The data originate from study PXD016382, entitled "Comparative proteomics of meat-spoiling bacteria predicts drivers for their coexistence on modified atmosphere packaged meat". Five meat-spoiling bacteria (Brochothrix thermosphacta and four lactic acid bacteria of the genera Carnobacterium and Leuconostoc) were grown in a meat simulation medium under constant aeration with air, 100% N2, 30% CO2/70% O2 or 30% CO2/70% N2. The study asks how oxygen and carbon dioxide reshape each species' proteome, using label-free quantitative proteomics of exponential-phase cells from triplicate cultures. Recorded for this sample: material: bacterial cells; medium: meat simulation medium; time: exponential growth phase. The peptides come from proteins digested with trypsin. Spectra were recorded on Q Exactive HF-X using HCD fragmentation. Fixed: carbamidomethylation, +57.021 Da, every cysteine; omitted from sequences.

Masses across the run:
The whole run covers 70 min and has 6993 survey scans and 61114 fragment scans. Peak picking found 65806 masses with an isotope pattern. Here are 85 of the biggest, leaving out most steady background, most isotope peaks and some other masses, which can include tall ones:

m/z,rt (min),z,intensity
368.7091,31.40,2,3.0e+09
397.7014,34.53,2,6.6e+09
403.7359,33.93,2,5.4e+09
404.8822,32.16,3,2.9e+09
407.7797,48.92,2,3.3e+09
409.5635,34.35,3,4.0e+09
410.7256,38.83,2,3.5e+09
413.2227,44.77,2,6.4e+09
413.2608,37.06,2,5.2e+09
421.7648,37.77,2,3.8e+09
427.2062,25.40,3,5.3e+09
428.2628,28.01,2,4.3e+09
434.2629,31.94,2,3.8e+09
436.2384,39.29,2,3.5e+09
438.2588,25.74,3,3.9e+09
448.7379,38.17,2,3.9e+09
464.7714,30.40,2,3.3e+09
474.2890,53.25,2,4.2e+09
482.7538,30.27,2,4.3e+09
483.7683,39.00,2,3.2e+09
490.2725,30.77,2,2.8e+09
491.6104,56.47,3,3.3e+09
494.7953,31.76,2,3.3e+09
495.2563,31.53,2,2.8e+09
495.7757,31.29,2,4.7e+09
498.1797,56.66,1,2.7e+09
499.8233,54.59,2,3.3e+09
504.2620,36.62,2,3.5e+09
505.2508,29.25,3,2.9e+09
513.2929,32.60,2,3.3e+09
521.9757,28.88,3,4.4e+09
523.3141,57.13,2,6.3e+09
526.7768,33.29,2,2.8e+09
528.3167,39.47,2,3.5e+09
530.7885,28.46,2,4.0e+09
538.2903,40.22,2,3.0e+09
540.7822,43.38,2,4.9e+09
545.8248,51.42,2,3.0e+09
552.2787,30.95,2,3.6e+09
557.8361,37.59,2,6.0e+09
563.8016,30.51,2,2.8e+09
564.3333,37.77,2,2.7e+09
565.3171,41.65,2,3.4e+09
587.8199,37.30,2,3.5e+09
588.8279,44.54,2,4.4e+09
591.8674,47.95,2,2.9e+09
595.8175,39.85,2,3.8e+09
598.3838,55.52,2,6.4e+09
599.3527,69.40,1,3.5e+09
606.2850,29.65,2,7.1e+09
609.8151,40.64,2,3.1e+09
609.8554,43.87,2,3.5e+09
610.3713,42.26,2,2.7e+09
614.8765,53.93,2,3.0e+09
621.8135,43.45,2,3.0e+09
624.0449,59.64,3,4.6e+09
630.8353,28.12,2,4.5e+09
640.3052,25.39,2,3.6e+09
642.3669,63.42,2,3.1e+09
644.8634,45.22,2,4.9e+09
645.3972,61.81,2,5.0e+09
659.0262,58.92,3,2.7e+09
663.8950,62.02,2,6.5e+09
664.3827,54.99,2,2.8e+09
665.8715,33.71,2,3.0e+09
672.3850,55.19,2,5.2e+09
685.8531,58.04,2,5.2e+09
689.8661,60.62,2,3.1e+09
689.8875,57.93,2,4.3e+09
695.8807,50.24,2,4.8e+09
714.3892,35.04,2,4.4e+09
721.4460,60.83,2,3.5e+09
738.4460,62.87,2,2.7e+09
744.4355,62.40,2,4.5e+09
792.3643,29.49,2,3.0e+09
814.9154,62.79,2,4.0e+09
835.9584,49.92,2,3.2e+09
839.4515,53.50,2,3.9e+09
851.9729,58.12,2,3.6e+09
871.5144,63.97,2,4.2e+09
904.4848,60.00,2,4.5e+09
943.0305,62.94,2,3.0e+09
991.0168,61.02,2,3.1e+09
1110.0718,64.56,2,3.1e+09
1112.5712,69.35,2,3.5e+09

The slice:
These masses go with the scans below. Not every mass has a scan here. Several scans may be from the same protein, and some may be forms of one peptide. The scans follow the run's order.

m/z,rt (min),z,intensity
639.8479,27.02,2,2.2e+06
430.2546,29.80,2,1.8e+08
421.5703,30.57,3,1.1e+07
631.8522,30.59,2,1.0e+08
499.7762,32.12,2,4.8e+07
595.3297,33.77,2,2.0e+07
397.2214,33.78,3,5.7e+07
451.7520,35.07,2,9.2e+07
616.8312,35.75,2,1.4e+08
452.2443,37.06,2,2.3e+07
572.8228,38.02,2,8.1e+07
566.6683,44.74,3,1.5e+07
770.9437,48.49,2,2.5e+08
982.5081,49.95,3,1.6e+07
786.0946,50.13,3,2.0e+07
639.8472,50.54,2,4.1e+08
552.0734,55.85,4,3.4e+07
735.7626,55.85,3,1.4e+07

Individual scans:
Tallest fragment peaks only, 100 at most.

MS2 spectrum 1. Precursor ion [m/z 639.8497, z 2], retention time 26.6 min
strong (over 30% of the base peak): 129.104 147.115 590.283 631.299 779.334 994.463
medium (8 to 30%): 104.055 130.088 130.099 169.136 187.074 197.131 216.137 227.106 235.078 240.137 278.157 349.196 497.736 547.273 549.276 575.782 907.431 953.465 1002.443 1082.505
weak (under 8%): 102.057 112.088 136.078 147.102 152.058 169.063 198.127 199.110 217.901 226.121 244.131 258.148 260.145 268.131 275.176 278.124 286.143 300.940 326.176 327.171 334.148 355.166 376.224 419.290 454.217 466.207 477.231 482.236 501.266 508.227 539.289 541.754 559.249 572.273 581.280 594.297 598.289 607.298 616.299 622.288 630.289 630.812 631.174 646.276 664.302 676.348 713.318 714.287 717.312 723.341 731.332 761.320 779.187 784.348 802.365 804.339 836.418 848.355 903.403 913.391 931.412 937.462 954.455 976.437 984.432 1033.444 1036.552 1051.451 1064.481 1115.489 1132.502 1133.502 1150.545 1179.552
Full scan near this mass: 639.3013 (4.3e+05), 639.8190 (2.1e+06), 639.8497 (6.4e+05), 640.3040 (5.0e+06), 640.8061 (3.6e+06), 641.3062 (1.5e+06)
Candidates:
- KNVTIETGAM(ox)AK	high, 90%
Peak identities:
mz,ion
102.057,imm(E)
104.055,imm(M)
129.104,y1-H2O
130.088,y1-NH3
147.115,y1
226.121,b2-NH3
575.782,y11++
594.297,y6
723.341,y7
836.418,y8
937.462,y9
1036.552,y10
Looks chimeric with: EGVSKDDAEAMK, charge 2, m/z 640.30; its peaks: b2 187.074, y2 278.157, b3 286.143, y3 349.196, y5 549.276, b6 616.299, y6 664.302, b7 731.332, y7 779.334, b8 802.365, y8 907.431, b9 931.412, y9 994.463, b10 1002.443, y11 1150.545

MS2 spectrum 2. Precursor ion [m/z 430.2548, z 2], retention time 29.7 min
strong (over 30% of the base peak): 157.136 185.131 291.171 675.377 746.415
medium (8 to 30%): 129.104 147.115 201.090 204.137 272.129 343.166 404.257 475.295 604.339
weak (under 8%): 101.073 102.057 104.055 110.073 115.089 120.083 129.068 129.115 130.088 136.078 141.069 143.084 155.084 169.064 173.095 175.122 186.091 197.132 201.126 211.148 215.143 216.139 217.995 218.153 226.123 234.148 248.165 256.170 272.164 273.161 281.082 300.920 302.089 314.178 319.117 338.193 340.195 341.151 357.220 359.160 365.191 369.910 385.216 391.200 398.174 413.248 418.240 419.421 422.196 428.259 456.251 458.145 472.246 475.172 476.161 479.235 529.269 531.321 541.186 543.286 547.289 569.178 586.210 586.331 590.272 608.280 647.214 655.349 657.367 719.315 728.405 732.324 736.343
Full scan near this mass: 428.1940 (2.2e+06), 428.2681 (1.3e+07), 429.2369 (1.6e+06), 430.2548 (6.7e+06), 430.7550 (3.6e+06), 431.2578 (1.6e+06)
Candidates:
- IAAEAISGK	very high, 99%
Peak identities:
mz,ion
102.057,imm(E)
115.089,internal AA-CO
129.104,y1-H2O
130.088,y1-NH3
143.084,internal AA
147.115,y1
157.136,a2
173.095,internal AE-CO
185.131,b2
201.090,internal AE
201.126,internal IS
204.137,y2
256.170,b3
272.129,internal AAE
272.164,internal AIS
273.161,y3-H2O
291.171,y3
314.178,internal EAI
338.193,y7++
343.166,internal AAEA
357.220,a4
385.216,b4
404.257,y4
428.259,a5
456.251,b5
475.295,y5
586.331,y6-H2O
604.339,y6
657.367,y7-H2O
675.377,y7
728.405,y8-H2O
746.415,y8

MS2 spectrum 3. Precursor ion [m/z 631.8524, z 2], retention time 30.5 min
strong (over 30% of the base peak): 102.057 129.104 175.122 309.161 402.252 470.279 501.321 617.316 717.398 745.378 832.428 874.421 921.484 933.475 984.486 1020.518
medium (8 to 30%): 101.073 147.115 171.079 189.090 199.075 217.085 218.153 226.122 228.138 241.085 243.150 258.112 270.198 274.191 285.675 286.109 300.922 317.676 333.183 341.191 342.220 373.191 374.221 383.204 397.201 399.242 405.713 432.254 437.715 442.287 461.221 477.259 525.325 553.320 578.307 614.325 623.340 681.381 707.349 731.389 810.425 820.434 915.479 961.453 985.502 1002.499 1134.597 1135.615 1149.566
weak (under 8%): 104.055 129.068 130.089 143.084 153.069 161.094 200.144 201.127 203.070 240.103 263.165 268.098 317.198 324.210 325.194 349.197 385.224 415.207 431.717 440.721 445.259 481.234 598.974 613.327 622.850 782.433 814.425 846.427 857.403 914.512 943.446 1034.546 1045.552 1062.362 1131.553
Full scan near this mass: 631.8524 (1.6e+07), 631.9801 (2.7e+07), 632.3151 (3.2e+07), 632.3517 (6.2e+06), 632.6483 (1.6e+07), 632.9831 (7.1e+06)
Compared with scan 1, the neutral mass is about 15.99 Da lighter. Shared peaks include scan 1's y1. Moved by the same mass: scan 1's y6 to 578.307, y7 to 707.349, y8 to 820.434, y9 to 921.484.
Candidates:
- KNVTIETGAMAK	high, 90%
Peak identities:
mz,ion
102.057,imm(E)
104.055,imm(M)
129.104,y1-H2O
130.089,y1-NH3
147.115,y1
200.144,y2-H2O
201.127,y2-NH3
218.153,y2
226.122,b2-NH3
243.150,b2
324.210,b3-H2O
325.194,b3-NH3
342.220,b3
349.197,y3
477.259,y5
578.307,y6
622.850,precursor-H2O++
623.340,precursor-NH3++
707.349,y7
820.434,y8
914.512,b9
921.484,y9
1045.552,b10
1134.597,y11
Looks chimeric with: RLEAM(ox)QESTDSEVQVR, charge 3, m/z 631.98; its peaks: y1 175.122, b2 270.198, y2 274.191, b3 399.242, y3 402.252, b4 470.279, y4 501.321, b5 617.316, y6 717.398, b6 745.378, y7 832.428, b7 874.421, y8 933.475, b8 961.453

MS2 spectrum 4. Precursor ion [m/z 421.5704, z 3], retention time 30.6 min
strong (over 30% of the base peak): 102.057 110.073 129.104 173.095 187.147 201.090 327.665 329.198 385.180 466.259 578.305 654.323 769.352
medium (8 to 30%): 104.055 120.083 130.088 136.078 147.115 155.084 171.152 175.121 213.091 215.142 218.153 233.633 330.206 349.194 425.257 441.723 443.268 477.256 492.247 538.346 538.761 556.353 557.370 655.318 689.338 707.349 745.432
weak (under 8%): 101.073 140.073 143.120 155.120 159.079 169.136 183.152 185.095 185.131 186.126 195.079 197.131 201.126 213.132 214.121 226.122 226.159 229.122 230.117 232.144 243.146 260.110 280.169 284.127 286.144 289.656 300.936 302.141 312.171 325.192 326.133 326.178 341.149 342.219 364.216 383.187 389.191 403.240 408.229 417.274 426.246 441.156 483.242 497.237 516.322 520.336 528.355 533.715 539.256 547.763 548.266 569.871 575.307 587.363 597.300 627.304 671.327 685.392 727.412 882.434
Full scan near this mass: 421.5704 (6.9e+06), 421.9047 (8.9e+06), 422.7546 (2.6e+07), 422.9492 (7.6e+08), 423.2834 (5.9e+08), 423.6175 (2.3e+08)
The same neutral mass as scan 3, in a different charge state and at about the same time. Shared peaks include scan 3's b2, b3, y1, y2, y3, y5, y6 and y7.
Candidates:
- KNVTIETGAMAK	very high, 99%
Peak identities:
mz,ion
102.057,imm(E)
104.055,imm(M)
129.104,y1-H2O
130.088,y1-NH3
147.115,y1
201.126,y2-NH3
213.132,b4-H2O++
218.153,y2
226.122,b2-NH3
243.146,b2
289.656,y6++
325.192,b3-NH3
342.219,b3
349.194,y3
425.257,b4-H2O
443.268,b4
477.256,y5
528.355,a5
538.346,b5-H2O
556.353,b5
578.305,y6
685.392,b6
689.338,y7-H2O
707.349,y7

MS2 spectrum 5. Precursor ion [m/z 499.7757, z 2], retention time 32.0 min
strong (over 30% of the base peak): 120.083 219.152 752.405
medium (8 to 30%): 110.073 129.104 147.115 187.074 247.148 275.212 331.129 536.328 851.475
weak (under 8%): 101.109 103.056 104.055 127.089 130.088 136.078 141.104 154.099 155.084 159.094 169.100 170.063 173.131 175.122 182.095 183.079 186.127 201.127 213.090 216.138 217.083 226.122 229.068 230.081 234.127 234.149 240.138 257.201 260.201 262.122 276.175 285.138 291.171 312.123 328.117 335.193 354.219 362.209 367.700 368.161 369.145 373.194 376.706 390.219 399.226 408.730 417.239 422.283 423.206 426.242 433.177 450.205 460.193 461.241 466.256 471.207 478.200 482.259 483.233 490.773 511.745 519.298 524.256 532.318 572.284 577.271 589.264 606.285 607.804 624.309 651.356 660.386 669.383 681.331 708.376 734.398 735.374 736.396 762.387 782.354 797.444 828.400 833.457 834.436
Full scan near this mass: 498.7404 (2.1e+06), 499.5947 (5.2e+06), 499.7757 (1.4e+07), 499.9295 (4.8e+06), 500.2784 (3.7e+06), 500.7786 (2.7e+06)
Candidates:
- FVTDNFKK	very high, 99%
Peak identities:
mz,ion
101.109,imm(K)
120.083,imm(F)
129.104,y1-H2O
130.088,y1-NH3
147.115,y1
173.131,internal VT-CO
201.127,internal VT
219.152,a2
230.081,internal DN
234.127,internal NF-CO
247.148,b2
257.201,y2-H2O
262.122,internal NF
275.212,y2
276.175,internal FK
331.129,internal TDN
367.700,y6-H2O++
376.706,y6++
390.219,internal NFK
417.239,y7-H2O++
422.283,y3
426.242,y7++
478.200,internal TDNF
490.773,precursor-H2O++
519.298,y4-NH3
536.328,y4
577.271,b5
651.356,y5
734.398,y6-H2O
735.374,y6-NH3
752.405,y6
833.457,y7-H2O
851.475,y7

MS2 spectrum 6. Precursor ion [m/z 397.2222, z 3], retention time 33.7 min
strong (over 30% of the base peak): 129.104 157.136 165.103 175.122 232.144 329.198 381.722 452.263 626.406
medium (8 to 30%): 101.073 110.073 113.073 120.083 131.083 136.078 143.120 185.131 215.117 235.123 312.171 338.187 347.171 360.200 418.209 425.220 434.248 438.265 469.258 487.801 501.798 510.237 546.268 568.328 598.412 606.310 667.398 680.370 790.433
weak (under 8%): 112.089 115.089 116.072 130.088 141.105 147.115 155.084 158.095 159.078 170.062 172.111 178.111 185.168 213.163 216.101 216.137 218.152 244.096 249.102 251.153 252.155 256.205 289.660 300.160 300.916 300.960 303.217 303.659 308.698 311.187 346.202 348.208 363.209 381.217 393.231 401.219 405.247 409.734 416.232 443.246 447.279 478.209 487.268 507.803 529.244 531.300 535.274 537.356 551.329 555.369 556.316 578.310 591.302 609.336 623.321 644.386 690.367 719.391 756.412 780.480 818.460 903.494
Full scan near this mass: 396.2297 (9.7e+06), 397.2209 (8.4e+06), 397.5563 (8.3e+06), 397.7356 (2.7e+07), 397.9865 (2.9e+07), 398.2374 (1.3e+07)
Candidates:
- ASKFPLQAN(deam)GR	very high, 99%
Peak identities:
mz,ion
101.073,imm(Q)
112.089,imm(R-NH3)
120.083,imm(F)
131.083,a2
158.095,y1-NH3
159.078,b2
175.122,y1
215.117,y2-NH3
232.144,y2
244.096,internal AN(deam)G
347.171,y3
363.209,internal SKF
416.232,b4-H2O
418.209,y4
434.248,b4
529.244,y5-NH3
531.300,b5
546.268,y5
644.386,b6
756.412,y7

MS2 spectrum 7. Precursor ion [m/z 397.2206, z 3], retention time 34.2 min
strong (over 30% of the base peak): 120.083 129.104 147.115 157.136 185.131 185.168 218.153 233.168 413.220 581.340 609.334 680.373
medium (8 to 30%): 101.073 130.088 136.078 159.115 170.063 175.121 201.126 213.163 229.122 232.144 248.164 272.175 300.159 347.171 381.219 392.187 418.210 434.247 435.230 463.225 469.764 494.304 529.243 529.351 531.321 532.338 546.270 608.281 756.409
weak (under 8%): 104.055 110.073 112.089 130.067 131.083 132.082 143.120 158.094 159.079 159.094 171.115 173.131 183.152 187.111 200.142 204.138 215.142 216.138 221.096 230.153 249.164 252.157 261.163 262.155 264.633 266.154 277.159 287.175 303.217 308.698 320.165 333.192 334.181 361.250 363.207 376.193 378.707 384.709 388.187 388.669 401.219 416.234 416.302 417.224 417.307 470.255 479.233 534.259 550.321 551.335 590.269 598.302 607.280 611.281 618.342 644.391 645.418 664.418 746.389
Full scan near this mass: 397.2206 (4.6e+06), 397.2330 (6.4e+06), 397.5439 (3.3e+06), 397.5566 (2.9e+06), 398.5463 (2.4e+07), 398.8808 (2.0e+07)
The same precursor as scan 6. Shared peaks include that scan's b4, b6, y1, y2, y3, y4, y5 and y7.
Candidates:
- ASKFPLQAN(deam)GR	very high, 98%
Peak identities:
mz,ion
101.073,imm(Q)
112.089,imm(R-NH3)
120.083,imm(F)
131.083,a2
158.094,y1-NH3
159.079,b2
175.121,y1
232.144,y2
266.154,b5++
287.175,b3
347.171,y3
378.707,y7++
416.234,b4-H2O
418.210,y4
434.247,b4
529.243,y5-NH3
546.270,y5
644.391,b6
756.409,y7

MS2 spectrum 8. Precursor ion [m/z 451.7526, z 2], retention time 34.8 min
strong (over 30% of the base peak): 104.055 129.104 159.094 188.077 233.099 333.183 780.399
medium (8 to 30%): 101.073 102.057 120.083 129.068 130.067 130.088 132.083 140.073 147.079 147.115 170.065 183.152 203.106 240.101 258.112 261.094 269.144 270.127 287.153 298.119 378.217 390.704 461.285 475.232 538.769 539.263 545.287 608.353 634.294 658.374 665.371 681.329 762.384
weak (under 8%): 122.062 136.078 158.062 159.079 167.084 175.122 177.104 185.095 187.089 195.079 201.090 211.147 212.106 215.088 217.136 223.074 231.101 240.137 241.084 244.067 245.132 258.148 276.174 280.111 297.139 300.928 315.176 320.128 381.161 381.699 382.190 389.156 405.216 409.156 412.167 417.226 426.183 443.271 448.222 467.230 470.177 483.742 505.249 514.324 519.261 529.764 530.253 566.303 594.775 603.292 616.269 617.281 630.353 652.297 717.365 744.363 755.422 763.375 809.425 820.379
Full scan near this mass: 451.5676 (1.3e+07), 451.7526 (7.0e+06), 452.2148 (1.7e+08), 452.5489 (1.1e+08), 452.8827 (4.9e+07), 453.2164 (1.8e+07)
Candidates:
- FPLQANGR	moderate, 70%
Peak identities:
mz,ion
101.073,imm(Q)
120.083,imm(F)
175.122,y1
217.136,a2
245.132,b2
378.217,y7++
417.226,y4
545.287,y5
658.374,y6
755.422,y7
Looks chimeric with: TEEALKDVYER, charge 3, m/z 451.57; its peaks: b2 231.101, y3 467.230, y4 566.303, y5 681.329, y6 809.425

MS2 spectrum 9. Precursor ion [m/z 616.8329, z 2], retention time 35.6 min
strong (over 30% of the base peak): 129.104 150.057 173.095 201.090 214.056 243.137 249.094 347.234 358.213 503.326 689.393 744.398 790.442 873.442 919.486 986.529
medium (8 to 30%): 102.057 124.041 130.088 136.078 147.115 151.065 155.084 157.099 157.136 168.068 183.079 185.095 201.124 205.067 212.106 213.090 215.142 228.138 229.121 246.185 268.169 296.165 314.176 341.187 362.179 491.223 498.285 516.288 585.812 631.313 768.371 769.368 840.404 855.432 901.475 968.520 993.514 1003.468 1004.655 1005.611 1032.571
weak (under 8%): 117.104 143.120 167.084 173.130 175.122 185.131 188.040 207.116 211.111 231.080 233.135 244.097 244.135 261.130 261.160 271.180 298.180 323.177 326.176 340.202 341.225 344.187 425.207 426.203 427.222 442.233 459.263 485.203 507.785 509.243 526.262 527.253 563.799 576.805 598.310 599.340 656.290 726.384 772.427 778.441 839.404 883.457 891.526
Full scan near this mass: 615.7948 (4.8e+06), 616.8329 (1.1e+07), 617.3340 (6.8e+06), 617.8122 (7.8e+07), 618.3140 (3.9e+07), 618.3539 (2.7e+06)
Candidates:
- EAIETADGVTVK	very high, 99%
Peak identities:
mz,ion
102.057,a1
129.104,y1-H2O
130.088,y1-NH3
147.115,y1
173.095,a2
183.079,b2-H2O
201.090,b2
244.097,internal ADG
246.185,y2
296.165,b3-H2O
314.176,b3
326.176,internal IET-H2O
344.187,internal IET
347.234,y3
425.207,b4-H2O
503.326,y5
507.785,y10-H2O++
526.262,b5-H2O
689.393,y7
772.427,y8-H2O
790.442,y8
901.475,y9-H2O
919.486,y9
1032.571,y10
Looks chimeric with: TM(ox)IELDGTPNK, charge 2, m/z 617.81; its peaks: b2 249.094, y2 261.160, y3 358.213, b3 362.179, y4 459.263, b4 491.223, y5 516.288, y6 631.313, y7 744.398, y8 873.442, y9 986.529

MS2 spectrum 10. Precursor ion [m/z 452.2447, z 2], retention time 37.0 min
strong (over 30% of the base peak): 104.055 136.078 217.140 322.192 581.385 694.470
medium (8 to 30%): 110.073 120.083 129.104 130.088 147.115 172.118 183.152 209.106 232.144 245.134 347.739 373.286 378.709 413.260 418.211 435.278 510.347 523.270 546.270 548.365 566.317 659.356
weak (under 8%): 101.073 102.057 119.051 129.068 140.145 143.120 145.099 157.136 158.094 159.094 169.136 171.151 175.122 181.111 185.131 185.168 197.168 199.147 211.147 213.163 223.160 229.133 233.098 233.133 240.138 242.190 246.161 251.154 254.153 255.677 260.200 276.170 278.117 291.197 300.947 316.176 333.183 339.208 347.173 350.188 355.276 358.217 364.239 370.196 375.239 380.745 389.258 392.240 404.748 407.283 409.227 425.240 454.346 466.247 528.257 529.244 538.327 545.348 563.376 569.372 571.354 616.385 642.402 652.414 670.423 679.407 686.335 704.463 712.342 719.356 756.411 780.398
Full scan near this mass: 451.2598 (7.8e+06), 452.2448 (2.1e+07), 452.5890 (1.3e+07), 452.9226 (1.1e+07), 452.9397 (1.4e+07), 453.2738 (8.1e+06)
Compared with scan 7, this peptide measures about 286.17 Da lighter. Recurring here: that scan's y1, y2, y3, y4, y5, y7 and y7++. Shifted by that mass: that scan's b6 to 358.217 (b3 here).
Candidates:
- FPLQAN(deam)GR	very high, 99%
Peak identities:
mz,ion
101.073,imm(Q)
120.083,imm(F)
158.094,y1-NH3
175.122,y1
217.140,a2
232.144,y2
245.134,b2
347.173,y3
358.217,b3
370.196,y7-NH3++
378.709,y7++
418.211,y4
529.244,y5-NH3
546.270,y5
659.356,y6
712.342,b7-NH3
756.411,y7

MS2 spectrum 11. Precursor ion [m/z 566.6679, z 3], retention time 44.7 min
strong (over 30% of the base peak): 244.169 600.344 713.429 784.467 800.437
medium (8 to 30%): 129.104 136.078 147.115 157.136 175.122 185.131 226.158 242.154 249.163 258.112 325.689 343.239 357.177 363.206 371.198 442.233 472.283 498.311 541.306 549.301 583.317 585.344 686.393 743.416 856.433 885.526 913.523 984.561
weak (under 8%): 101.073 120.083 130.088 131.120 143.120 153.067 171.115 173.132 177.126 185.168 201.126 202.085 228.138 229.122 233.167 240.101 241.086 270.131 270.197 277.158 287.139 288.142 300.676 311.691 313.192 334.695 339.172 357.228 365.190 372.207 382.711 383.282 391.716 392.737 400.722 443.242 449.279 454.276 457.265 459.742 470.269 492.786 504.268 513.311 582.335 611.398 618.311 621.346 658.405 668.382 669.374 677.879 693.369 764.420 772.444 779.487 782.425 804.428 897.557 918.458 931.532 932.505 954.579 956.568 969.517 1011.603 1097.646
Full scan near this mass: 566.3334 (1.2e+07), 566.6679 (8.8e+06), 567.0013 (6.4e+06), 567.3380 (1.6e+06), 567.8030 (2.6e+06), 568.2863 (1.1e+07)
Candidates:
- RIIDSTGGLALQEVPK isolated at M+1	very high, 99%
Peak identities:
mz,ion
101.073,imm(Q)
129.104,y1-H2O
130.088,y1-NH3
143.120,internal GL-CO
147.115,y1
157.136,internal LA-CO
171.115,internal GL
185.131,internal LA
201.126,internal ID-CO
226.158,y2-H2O
228.138,internal GGL
229.122,internal ID
240.101,internal QE-H2O
242.154,internal LQ
244.169,y2
258.112,internal QE
270.197,b2
300.676,y5++
313.192,internal ALQ
334.695,b6-H2O++
343.239,y3
363.206,b7-H2O++
371.198,internal LQE
372.207,b7++
383.282,b3
391.716,b8-H2O++
392.737,y7++
400.722,b8++
442.233,internal ALQE
449.279,y8++
454.276,y4-H2O
457.265,b9++
470.269,internal LQEV
472.283,y4
492.786,b10++
498.311,b4
582.335,y5-H2O
583.317,y5-NH3
585.344,b5
600.344,y5
668.382,b6-H2O
677.879,b13++
686.393,b6
713.429,y6
743.416,b7
772.444,a8
782.425,b8-H2O
784.467,y7
800.437,b8
885.526,a9
897.557,y8
913.523,b9
954.579,y9
956.568,a10
984.561,b10
1011.603,y10
1097.646,b11

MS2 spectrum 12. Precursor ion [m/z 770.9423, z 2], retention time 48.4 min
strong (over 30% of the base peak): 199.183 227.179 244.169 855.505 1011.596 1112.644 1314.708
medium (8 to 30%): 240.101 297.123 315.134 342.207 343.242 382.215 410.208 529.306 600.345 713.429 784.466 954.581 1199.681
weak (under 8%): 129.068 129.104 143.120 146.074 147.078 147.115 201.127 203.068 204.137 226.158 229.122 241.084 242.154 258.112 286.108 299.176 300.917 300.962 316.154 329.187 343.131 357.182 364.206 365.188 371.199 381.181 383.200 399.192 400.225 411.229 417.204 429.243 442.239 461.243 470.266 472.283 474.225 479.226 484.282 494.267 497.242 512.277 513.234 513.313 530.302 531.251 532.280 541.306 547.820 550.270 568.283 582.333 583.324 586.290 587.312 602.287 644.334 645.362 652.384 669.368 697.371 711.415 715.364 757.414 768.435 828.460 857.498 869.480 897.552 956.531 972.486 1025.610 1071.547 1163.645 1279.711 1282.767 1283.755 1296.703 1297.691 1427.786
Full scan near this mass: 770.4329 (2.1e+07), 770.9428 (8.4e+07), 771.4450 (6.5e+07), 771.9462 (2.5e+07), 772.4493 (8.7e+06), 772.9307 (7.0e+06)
Candidates:
- IIDSTGGLALQEVPK	very high, 99%
Peak identities:
mz,ion
129.104,y1-H2O
147.115,y1
199.183,a2
201.127,internal ID-CO
203.068,internal DS
226.158,y2-H2O
227.179,b2
229.122,internal ID
240.101,internal QE-H2O
242.154,internal LQ
244.169,y2
258.112,internal QE
299.176,internal GGLA
316.154,internal IDS
329.187,internal TGGL
342.207,b3
343.242,y3
357.182,internal QEV
371.199,internal LQE
411.229,b4-H2O
417.204,internal IDST
429.243,b4
442.239,internal ALQE
470.266,internal LQEV
472.283,y4
512.277,b5-H2O
547.820,y11-H2O++
582.333,y5-H2O
587.312,b6
600.345,y5
644.334,b7
713.429,y6
757.414,b8
784.466,y7
828.460,b9
897.552,y8
954.581,y9
1011.596,y10
1112.644,y11
1199.681,y12
1279.711,b13-H2O
1296.703,y13-H2O
1297.691,y13-NH3
1314.708,y13
1427.786,y14

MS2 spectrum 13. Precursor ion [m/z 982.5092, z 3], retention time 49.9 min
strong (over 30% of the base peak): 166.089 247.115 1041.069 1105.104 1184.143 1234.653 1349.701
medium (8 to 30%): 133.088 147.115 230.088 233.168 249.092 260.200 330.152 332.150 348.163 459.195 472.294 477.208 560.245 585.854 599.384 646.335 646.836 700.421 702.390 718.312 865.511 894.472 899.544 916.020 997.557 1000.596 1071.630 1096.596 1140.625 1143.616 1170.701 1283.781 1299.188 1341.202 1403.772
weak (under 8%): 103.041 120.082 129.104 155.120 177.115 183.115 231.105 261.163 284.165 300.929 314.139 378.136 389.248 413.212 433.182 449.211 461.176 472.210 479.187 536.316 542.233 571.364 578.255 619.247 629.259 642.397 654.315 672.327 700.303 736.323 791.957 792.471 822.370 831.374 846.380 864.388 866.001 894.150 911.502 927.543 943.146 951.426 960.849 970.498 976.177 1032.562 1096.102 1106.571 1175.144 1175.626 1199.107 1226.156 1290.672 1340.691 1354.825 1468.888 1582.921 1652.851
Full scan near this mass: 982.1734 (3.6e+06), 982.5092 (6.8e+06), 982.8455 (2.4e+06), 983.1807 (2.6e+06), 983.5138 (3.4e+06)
Candidates:
- VM(ox)TETSAQSYTFNNAIVATGSRPIEIK isolated at M+1	very high, 99%
Peak identities:
mz,ion
120.082,imm(F)
129.104,y1-H2O
147.115,y1
183.115,b2-CH4SO
247.115,b2
249.092,internal M(ox)T
260.200,y2
284.165,b3-CH4SO
314.139,internal TET-H2O
330.152,b3-H2O
332.150,internal TET
348.163,b3
378.136,internal M(ox)TE
389.248,y3
413.212,b4-CH4SO
449.211,a4
459.195,b4-H2O
477.208,b4
479.187,internal M(ox)TET
536.316,y10++
560.245,b5-H2O
578.255,b5
585.854,y11++
599.384,y5
642.397,y12++
672.327,b7-CH4SO
718.312,b7-H2O
736.323,b7
791.957,y15++
846.380,b8-H2O
864.388,b8
865.511,y16++
899.544,y8
916.020,y17++
951.426,b9
960.849,precursor-CH4SO+++
976.177,precursor-H2O+++
997.557,y18++
1000.596,y9
1032.562,y19-NH3++
1041.069,y19++
1071.630,y10
1096.102,y20-H2O++
1096.596,y20-NH3++
1105.104,y20++
1140.625,y21++
1170.701,y11
1175.144,y22-H2O++
1175.626,y22-NH3++
1184.143,y22++
1226.156,y23-NH3++
1234.653,y23++
1283.781,y12
1290.672,y24-NH3++
1299.188,y24++
1340.691,y25-H2O++
1341.202,y25-NH3++
1349.701,y25++
1354.825,y13
1468.888,y14
1582.921,y15

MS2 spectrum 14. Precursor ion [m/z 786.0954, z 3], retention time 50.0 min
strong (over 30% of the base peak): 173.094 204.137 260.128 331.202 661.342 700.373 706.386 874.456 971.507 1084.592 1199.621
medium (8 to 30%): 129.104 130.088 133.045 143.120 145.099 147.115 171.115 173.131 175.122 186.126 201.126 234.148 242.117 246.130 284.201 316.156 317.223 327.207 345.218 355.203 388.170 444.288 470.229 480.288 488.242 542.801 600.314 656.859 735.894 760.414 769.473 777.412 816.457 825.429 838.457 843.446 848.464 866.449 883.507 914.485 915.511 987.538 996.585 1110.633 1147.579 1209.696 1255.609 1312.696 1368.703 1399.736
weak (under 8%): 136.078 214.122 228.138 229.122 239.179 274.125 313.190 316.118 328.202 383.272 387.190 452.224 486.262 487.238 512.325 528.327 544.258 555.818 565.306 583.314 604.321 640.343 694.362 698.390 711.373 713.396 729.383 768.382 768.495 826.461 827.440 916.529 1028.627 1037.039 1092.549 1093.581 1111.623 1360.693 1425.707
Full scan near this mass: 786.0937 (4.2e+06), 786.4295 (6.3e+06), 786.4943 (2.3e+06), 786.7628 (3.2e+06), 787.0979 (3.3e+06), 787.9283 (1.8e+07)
Candidates:
- VAIVEKENIGGVCLNVGCIPSK	very high, 99%
Peak identities:
mz,ion
129.104,y1-H2O
130.088,y1-NH3
133.045,imm(C(cam))
143.120,a2
147.115,y1
171.115,b2
214.122,internal GGV
228.138,internal IGG
234.148,y2
284.201,b3
313.190,y3-H2O
327.207,internal LNV
331.202,y3
383.272,b4
387.190,internal EKE
388.170,internal CLN
444.288,y4
486.262,internal VEKE
487.238,internal VCLN
555.818,b11++
604.321,y5
661.342,y6
760.414,y7
848.464,b16++
874.456,y8
883.507,b8
987.538,y9
996.585,b9
1037.039,y19++
1093.581,y20++
1110.633,b11
1147.579,y10
1209.696,b12
1360.693,y13

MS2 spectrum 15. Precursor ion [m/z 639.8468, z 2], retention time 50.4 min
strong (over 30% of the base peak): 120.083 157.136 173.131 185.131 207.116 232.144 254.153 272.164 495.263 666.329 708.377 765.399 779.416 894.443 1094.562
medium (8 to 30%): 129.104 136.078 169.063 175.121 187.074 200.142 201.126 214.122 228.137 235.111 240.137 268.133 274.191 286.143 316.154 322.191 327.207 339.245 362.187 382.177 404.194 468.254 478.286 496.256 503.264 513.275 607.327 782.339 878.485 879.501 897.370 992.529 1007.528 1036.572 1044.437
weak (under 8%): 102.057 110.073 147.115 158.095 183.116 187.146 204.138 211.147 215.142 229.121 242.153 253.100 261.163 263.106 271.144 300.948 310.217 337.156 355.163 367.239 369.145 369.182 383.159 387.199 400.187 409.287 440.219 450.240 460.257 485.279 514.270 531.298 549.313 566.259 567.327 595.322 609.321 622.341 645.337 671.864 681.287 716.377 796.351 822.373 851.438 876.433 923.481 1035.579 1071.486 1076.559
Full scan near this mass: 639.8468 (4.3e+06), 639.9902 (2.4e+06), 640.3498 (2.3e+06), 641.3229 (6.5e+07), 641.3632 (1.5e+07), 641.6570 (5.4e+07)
Candidates:
- ALSLDATEGFVR	very high, 99%
Peak identities:
mz,ion
102.057,imm(E)
120.083,imm(F)
157.136,a2
158.095,y1-NH3
173.131,internal LS-CO
175.121,y1
183.116,internal LS-H2O
185.131,b2
187.074,internal DA
201.126,internal LS
229.121,internal LD
254.153,b3-H2O
272.164,b3
274.191,y2
316.154,internal SLD
367.239,b4-H2O
478.286,y4
495.263,y9-H2O++
595.322,y11-H2O++
607.327,y5
708.377,y6
779.416,y7
876.433,y8-H2O
894.443,y8
1007.528,y9
1076.559,y10-H2O
1094.562,y10
Looks chimeric with: ESDMILRDEIANAGLDR, charge 3, m/z 639.99; its peaks: y4 460.257, y5 531.298, y6 645.337, y7 716.377

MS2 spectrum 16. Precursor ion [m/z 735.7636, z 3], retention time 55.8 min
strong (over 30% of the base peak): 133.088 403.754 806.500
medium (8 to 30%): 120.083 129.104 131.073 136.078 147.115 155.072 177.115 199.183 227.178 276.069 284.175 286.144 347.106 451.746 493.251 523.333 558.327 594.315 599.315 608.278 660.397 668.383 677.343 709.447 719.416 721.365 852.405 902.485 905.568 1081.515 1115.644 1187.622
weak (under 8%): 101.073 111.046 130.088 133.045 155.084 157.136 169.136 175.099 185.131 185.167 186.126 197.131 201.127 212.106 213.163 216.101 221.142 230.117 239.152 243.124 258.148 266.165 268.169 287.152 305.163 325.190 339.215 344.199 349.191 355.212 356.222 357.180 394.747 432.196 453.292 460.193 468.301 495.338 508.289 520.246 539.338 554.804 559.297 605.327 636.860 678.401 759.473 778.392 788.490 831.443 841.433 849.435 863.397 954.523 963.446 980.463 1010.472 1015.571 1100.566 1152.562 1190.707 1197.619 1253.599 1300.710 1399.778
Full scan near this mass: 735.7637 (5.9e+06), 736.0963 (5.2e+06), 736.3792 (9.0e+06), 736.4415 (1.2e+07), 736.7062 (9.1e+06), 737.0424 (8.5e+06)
Candidates:
- TNKPNIYAIGDIVPGLALAHK	very high, 99%
Peak identities:
mz,ion
129.104,y1-H2O
130.088,y1-NH3
136.078,imm(Y)
147.115,y1
216.101,b2
266.165,y2-H2O
268.169,internal PGL
284.175,y2
286.144,internal IGD
325.190,internal PNI
344.199,b3
355.212,y3
357.180,internal AIGD
403.754,y8++
451.746,b8++
453.292,y9++
468.301,y4
508.289,b9++
523.333,internal PGLALA
539.338,y5
559.297,internal PNIYA
594.315,b11++
668.383,b6
709.447,y7
806.500,y8
831.443,b7
902.485,b8
905.568,y9
1015.571,b9
1187.622,b11
1190.707,y12
1300.710,b12
1399.778,b13

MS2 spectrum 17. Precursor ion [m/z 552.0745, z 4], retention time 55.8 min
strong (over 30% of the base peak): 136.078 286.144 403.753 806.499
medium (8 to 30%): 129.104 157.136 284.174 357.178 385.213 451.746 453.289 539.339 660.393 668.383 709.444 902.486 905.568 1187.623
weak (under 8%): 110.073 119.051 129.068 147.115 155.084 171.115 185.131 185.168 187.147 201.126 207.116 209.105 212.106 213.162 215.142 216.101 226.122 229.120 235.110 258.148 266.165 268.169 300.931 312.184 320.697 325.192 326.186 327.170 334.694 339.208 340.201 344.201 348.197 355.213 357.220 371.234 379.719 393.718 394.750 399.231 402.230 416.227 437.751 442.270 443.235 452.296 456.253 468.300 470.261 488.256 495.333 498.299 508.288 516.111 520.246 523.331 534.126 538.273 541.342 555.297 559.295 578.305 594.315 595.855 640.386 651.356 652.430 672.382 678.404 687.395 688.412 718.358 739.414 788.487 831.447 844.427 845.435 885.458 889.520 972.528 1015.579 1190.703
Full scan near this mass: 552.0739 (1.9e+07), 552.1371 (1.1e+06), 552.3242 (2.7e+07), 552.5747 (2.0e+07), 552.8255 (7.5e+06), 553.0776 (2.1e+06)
Same neutral mass as scan 16, at another charge and at about the same time. Shared peaks include that scan's y4, y5, y7, y8, y8++, y9, y9++ and y12.
Candidates:
- TNKPNIYAIGDIVPGLALAHK	very high, 99%
Peak identities:
mz,ion
110.073,imm(H)
129.104,y1-H2O
136.078,imm(Y)
147.115,y1
155.084,internal PG
157.136,internal AI-CO
171.115,internal IG
185.131,internal AI
185.168,internal IV-CO
201.126,internal DI-CO
207.116,internal YA-CO
209.105,internal AH
212.106,internal PN
213.162,internal IV
216.101,b2
229.120,internal DI
235.110,internal YA
266.165,y2-H2O
268.169,internal PGL
284.174,y2
286.144,internal IGD
325.192,internal PNI
326.186,b3-H2O
327.170,b3-NH3
334.694,b6++
339.208,internal PGLA
340.201,internal NKP
344.201,b3
348.197,internal IYA
355.213,y3
385.213,internal GDIV
399.231,internal IGDI
403.753,y8++
416.227,b7++
443.235,b8-NH3++
451.746,b8++
452.296,internal PGLAL
453.289,y9++
468.300,y4
488.256,internal PNIY
498.299,y19++++
508.288,b9++
523.331,internal PGLALA
538.273,b5-NH3
539.339,y5
555.297,b5
559.295,internal PNIYA
594.315,b11++
595.855,y12++
640.386,a6
651.356,b6-NH3
668.383,b6
672.382,internal PNIYAI
709.444,y7
806.499,y8
831.447,b7
885.458,b8-NH3
902.486,b8
905.568,y9
1015.579,b9
1187.623,b11
1190.703,y12

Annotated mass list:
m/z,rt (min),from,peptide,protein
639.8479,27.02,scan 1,KNVTIETGAM(ox)AK,lpdA
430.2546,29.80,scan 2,IAAEAISGK,lpdA
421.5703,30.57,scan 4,KNVTIETGAMAK,lpdA
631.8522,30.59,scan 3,KNVTIETGAMAK,lpdA
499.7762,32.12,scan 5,FVTDNFKK,lpdA
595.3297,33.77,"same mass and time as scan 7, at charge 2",ASKFPLQAN(deam)GR,lpdA
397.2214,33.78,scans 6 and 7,ASKFPLQAN(deam)GR,lpdA
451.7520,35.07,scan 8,FPLQANGR (uncertain),"lpdA, if the peptide is right"
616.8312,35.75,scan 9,EAIETADGVTVK,lpdA
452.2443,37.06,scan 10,FPLQAN(deam)GR,lpdA
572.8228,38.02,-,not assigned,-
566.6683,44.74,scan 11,RIIDSTGGLALQEVPK isolated at M+1,lpdA
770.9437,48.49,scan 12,IIDSTGGLALQEVPK,lpdA
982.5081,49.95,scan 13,VM(ox)TETSAQSYTFNNAIVATGSRPIEIK isolated at M+1,lpdA
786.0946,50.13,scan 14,VAIVEKENIGGVCLNVGCIPSK,lpdA
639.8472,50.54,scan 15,ALSLDATEGFVR,lpdA
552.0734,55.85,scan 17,TNKPNIYAIGDIVPGLALAHK,lpdA
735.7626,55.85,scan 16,TNKPNIYAIGDIVPGLALAHK,lpdA

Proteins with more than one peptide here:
- Scans 1, 2, 3, 4, 5, 6, 7, 9, 10, 11, 12, 13, 14, 15, 16 and 17: 12 peptides of Dihydrolipoyl dehydrogenase (lpdA, A0A7Z8G4T7). These scans cover residues 35-56, 130-156, 163-178, 223-254, 305-325, 332-340 and 378-400 of its 468 residues. Scan 8 may belong here too.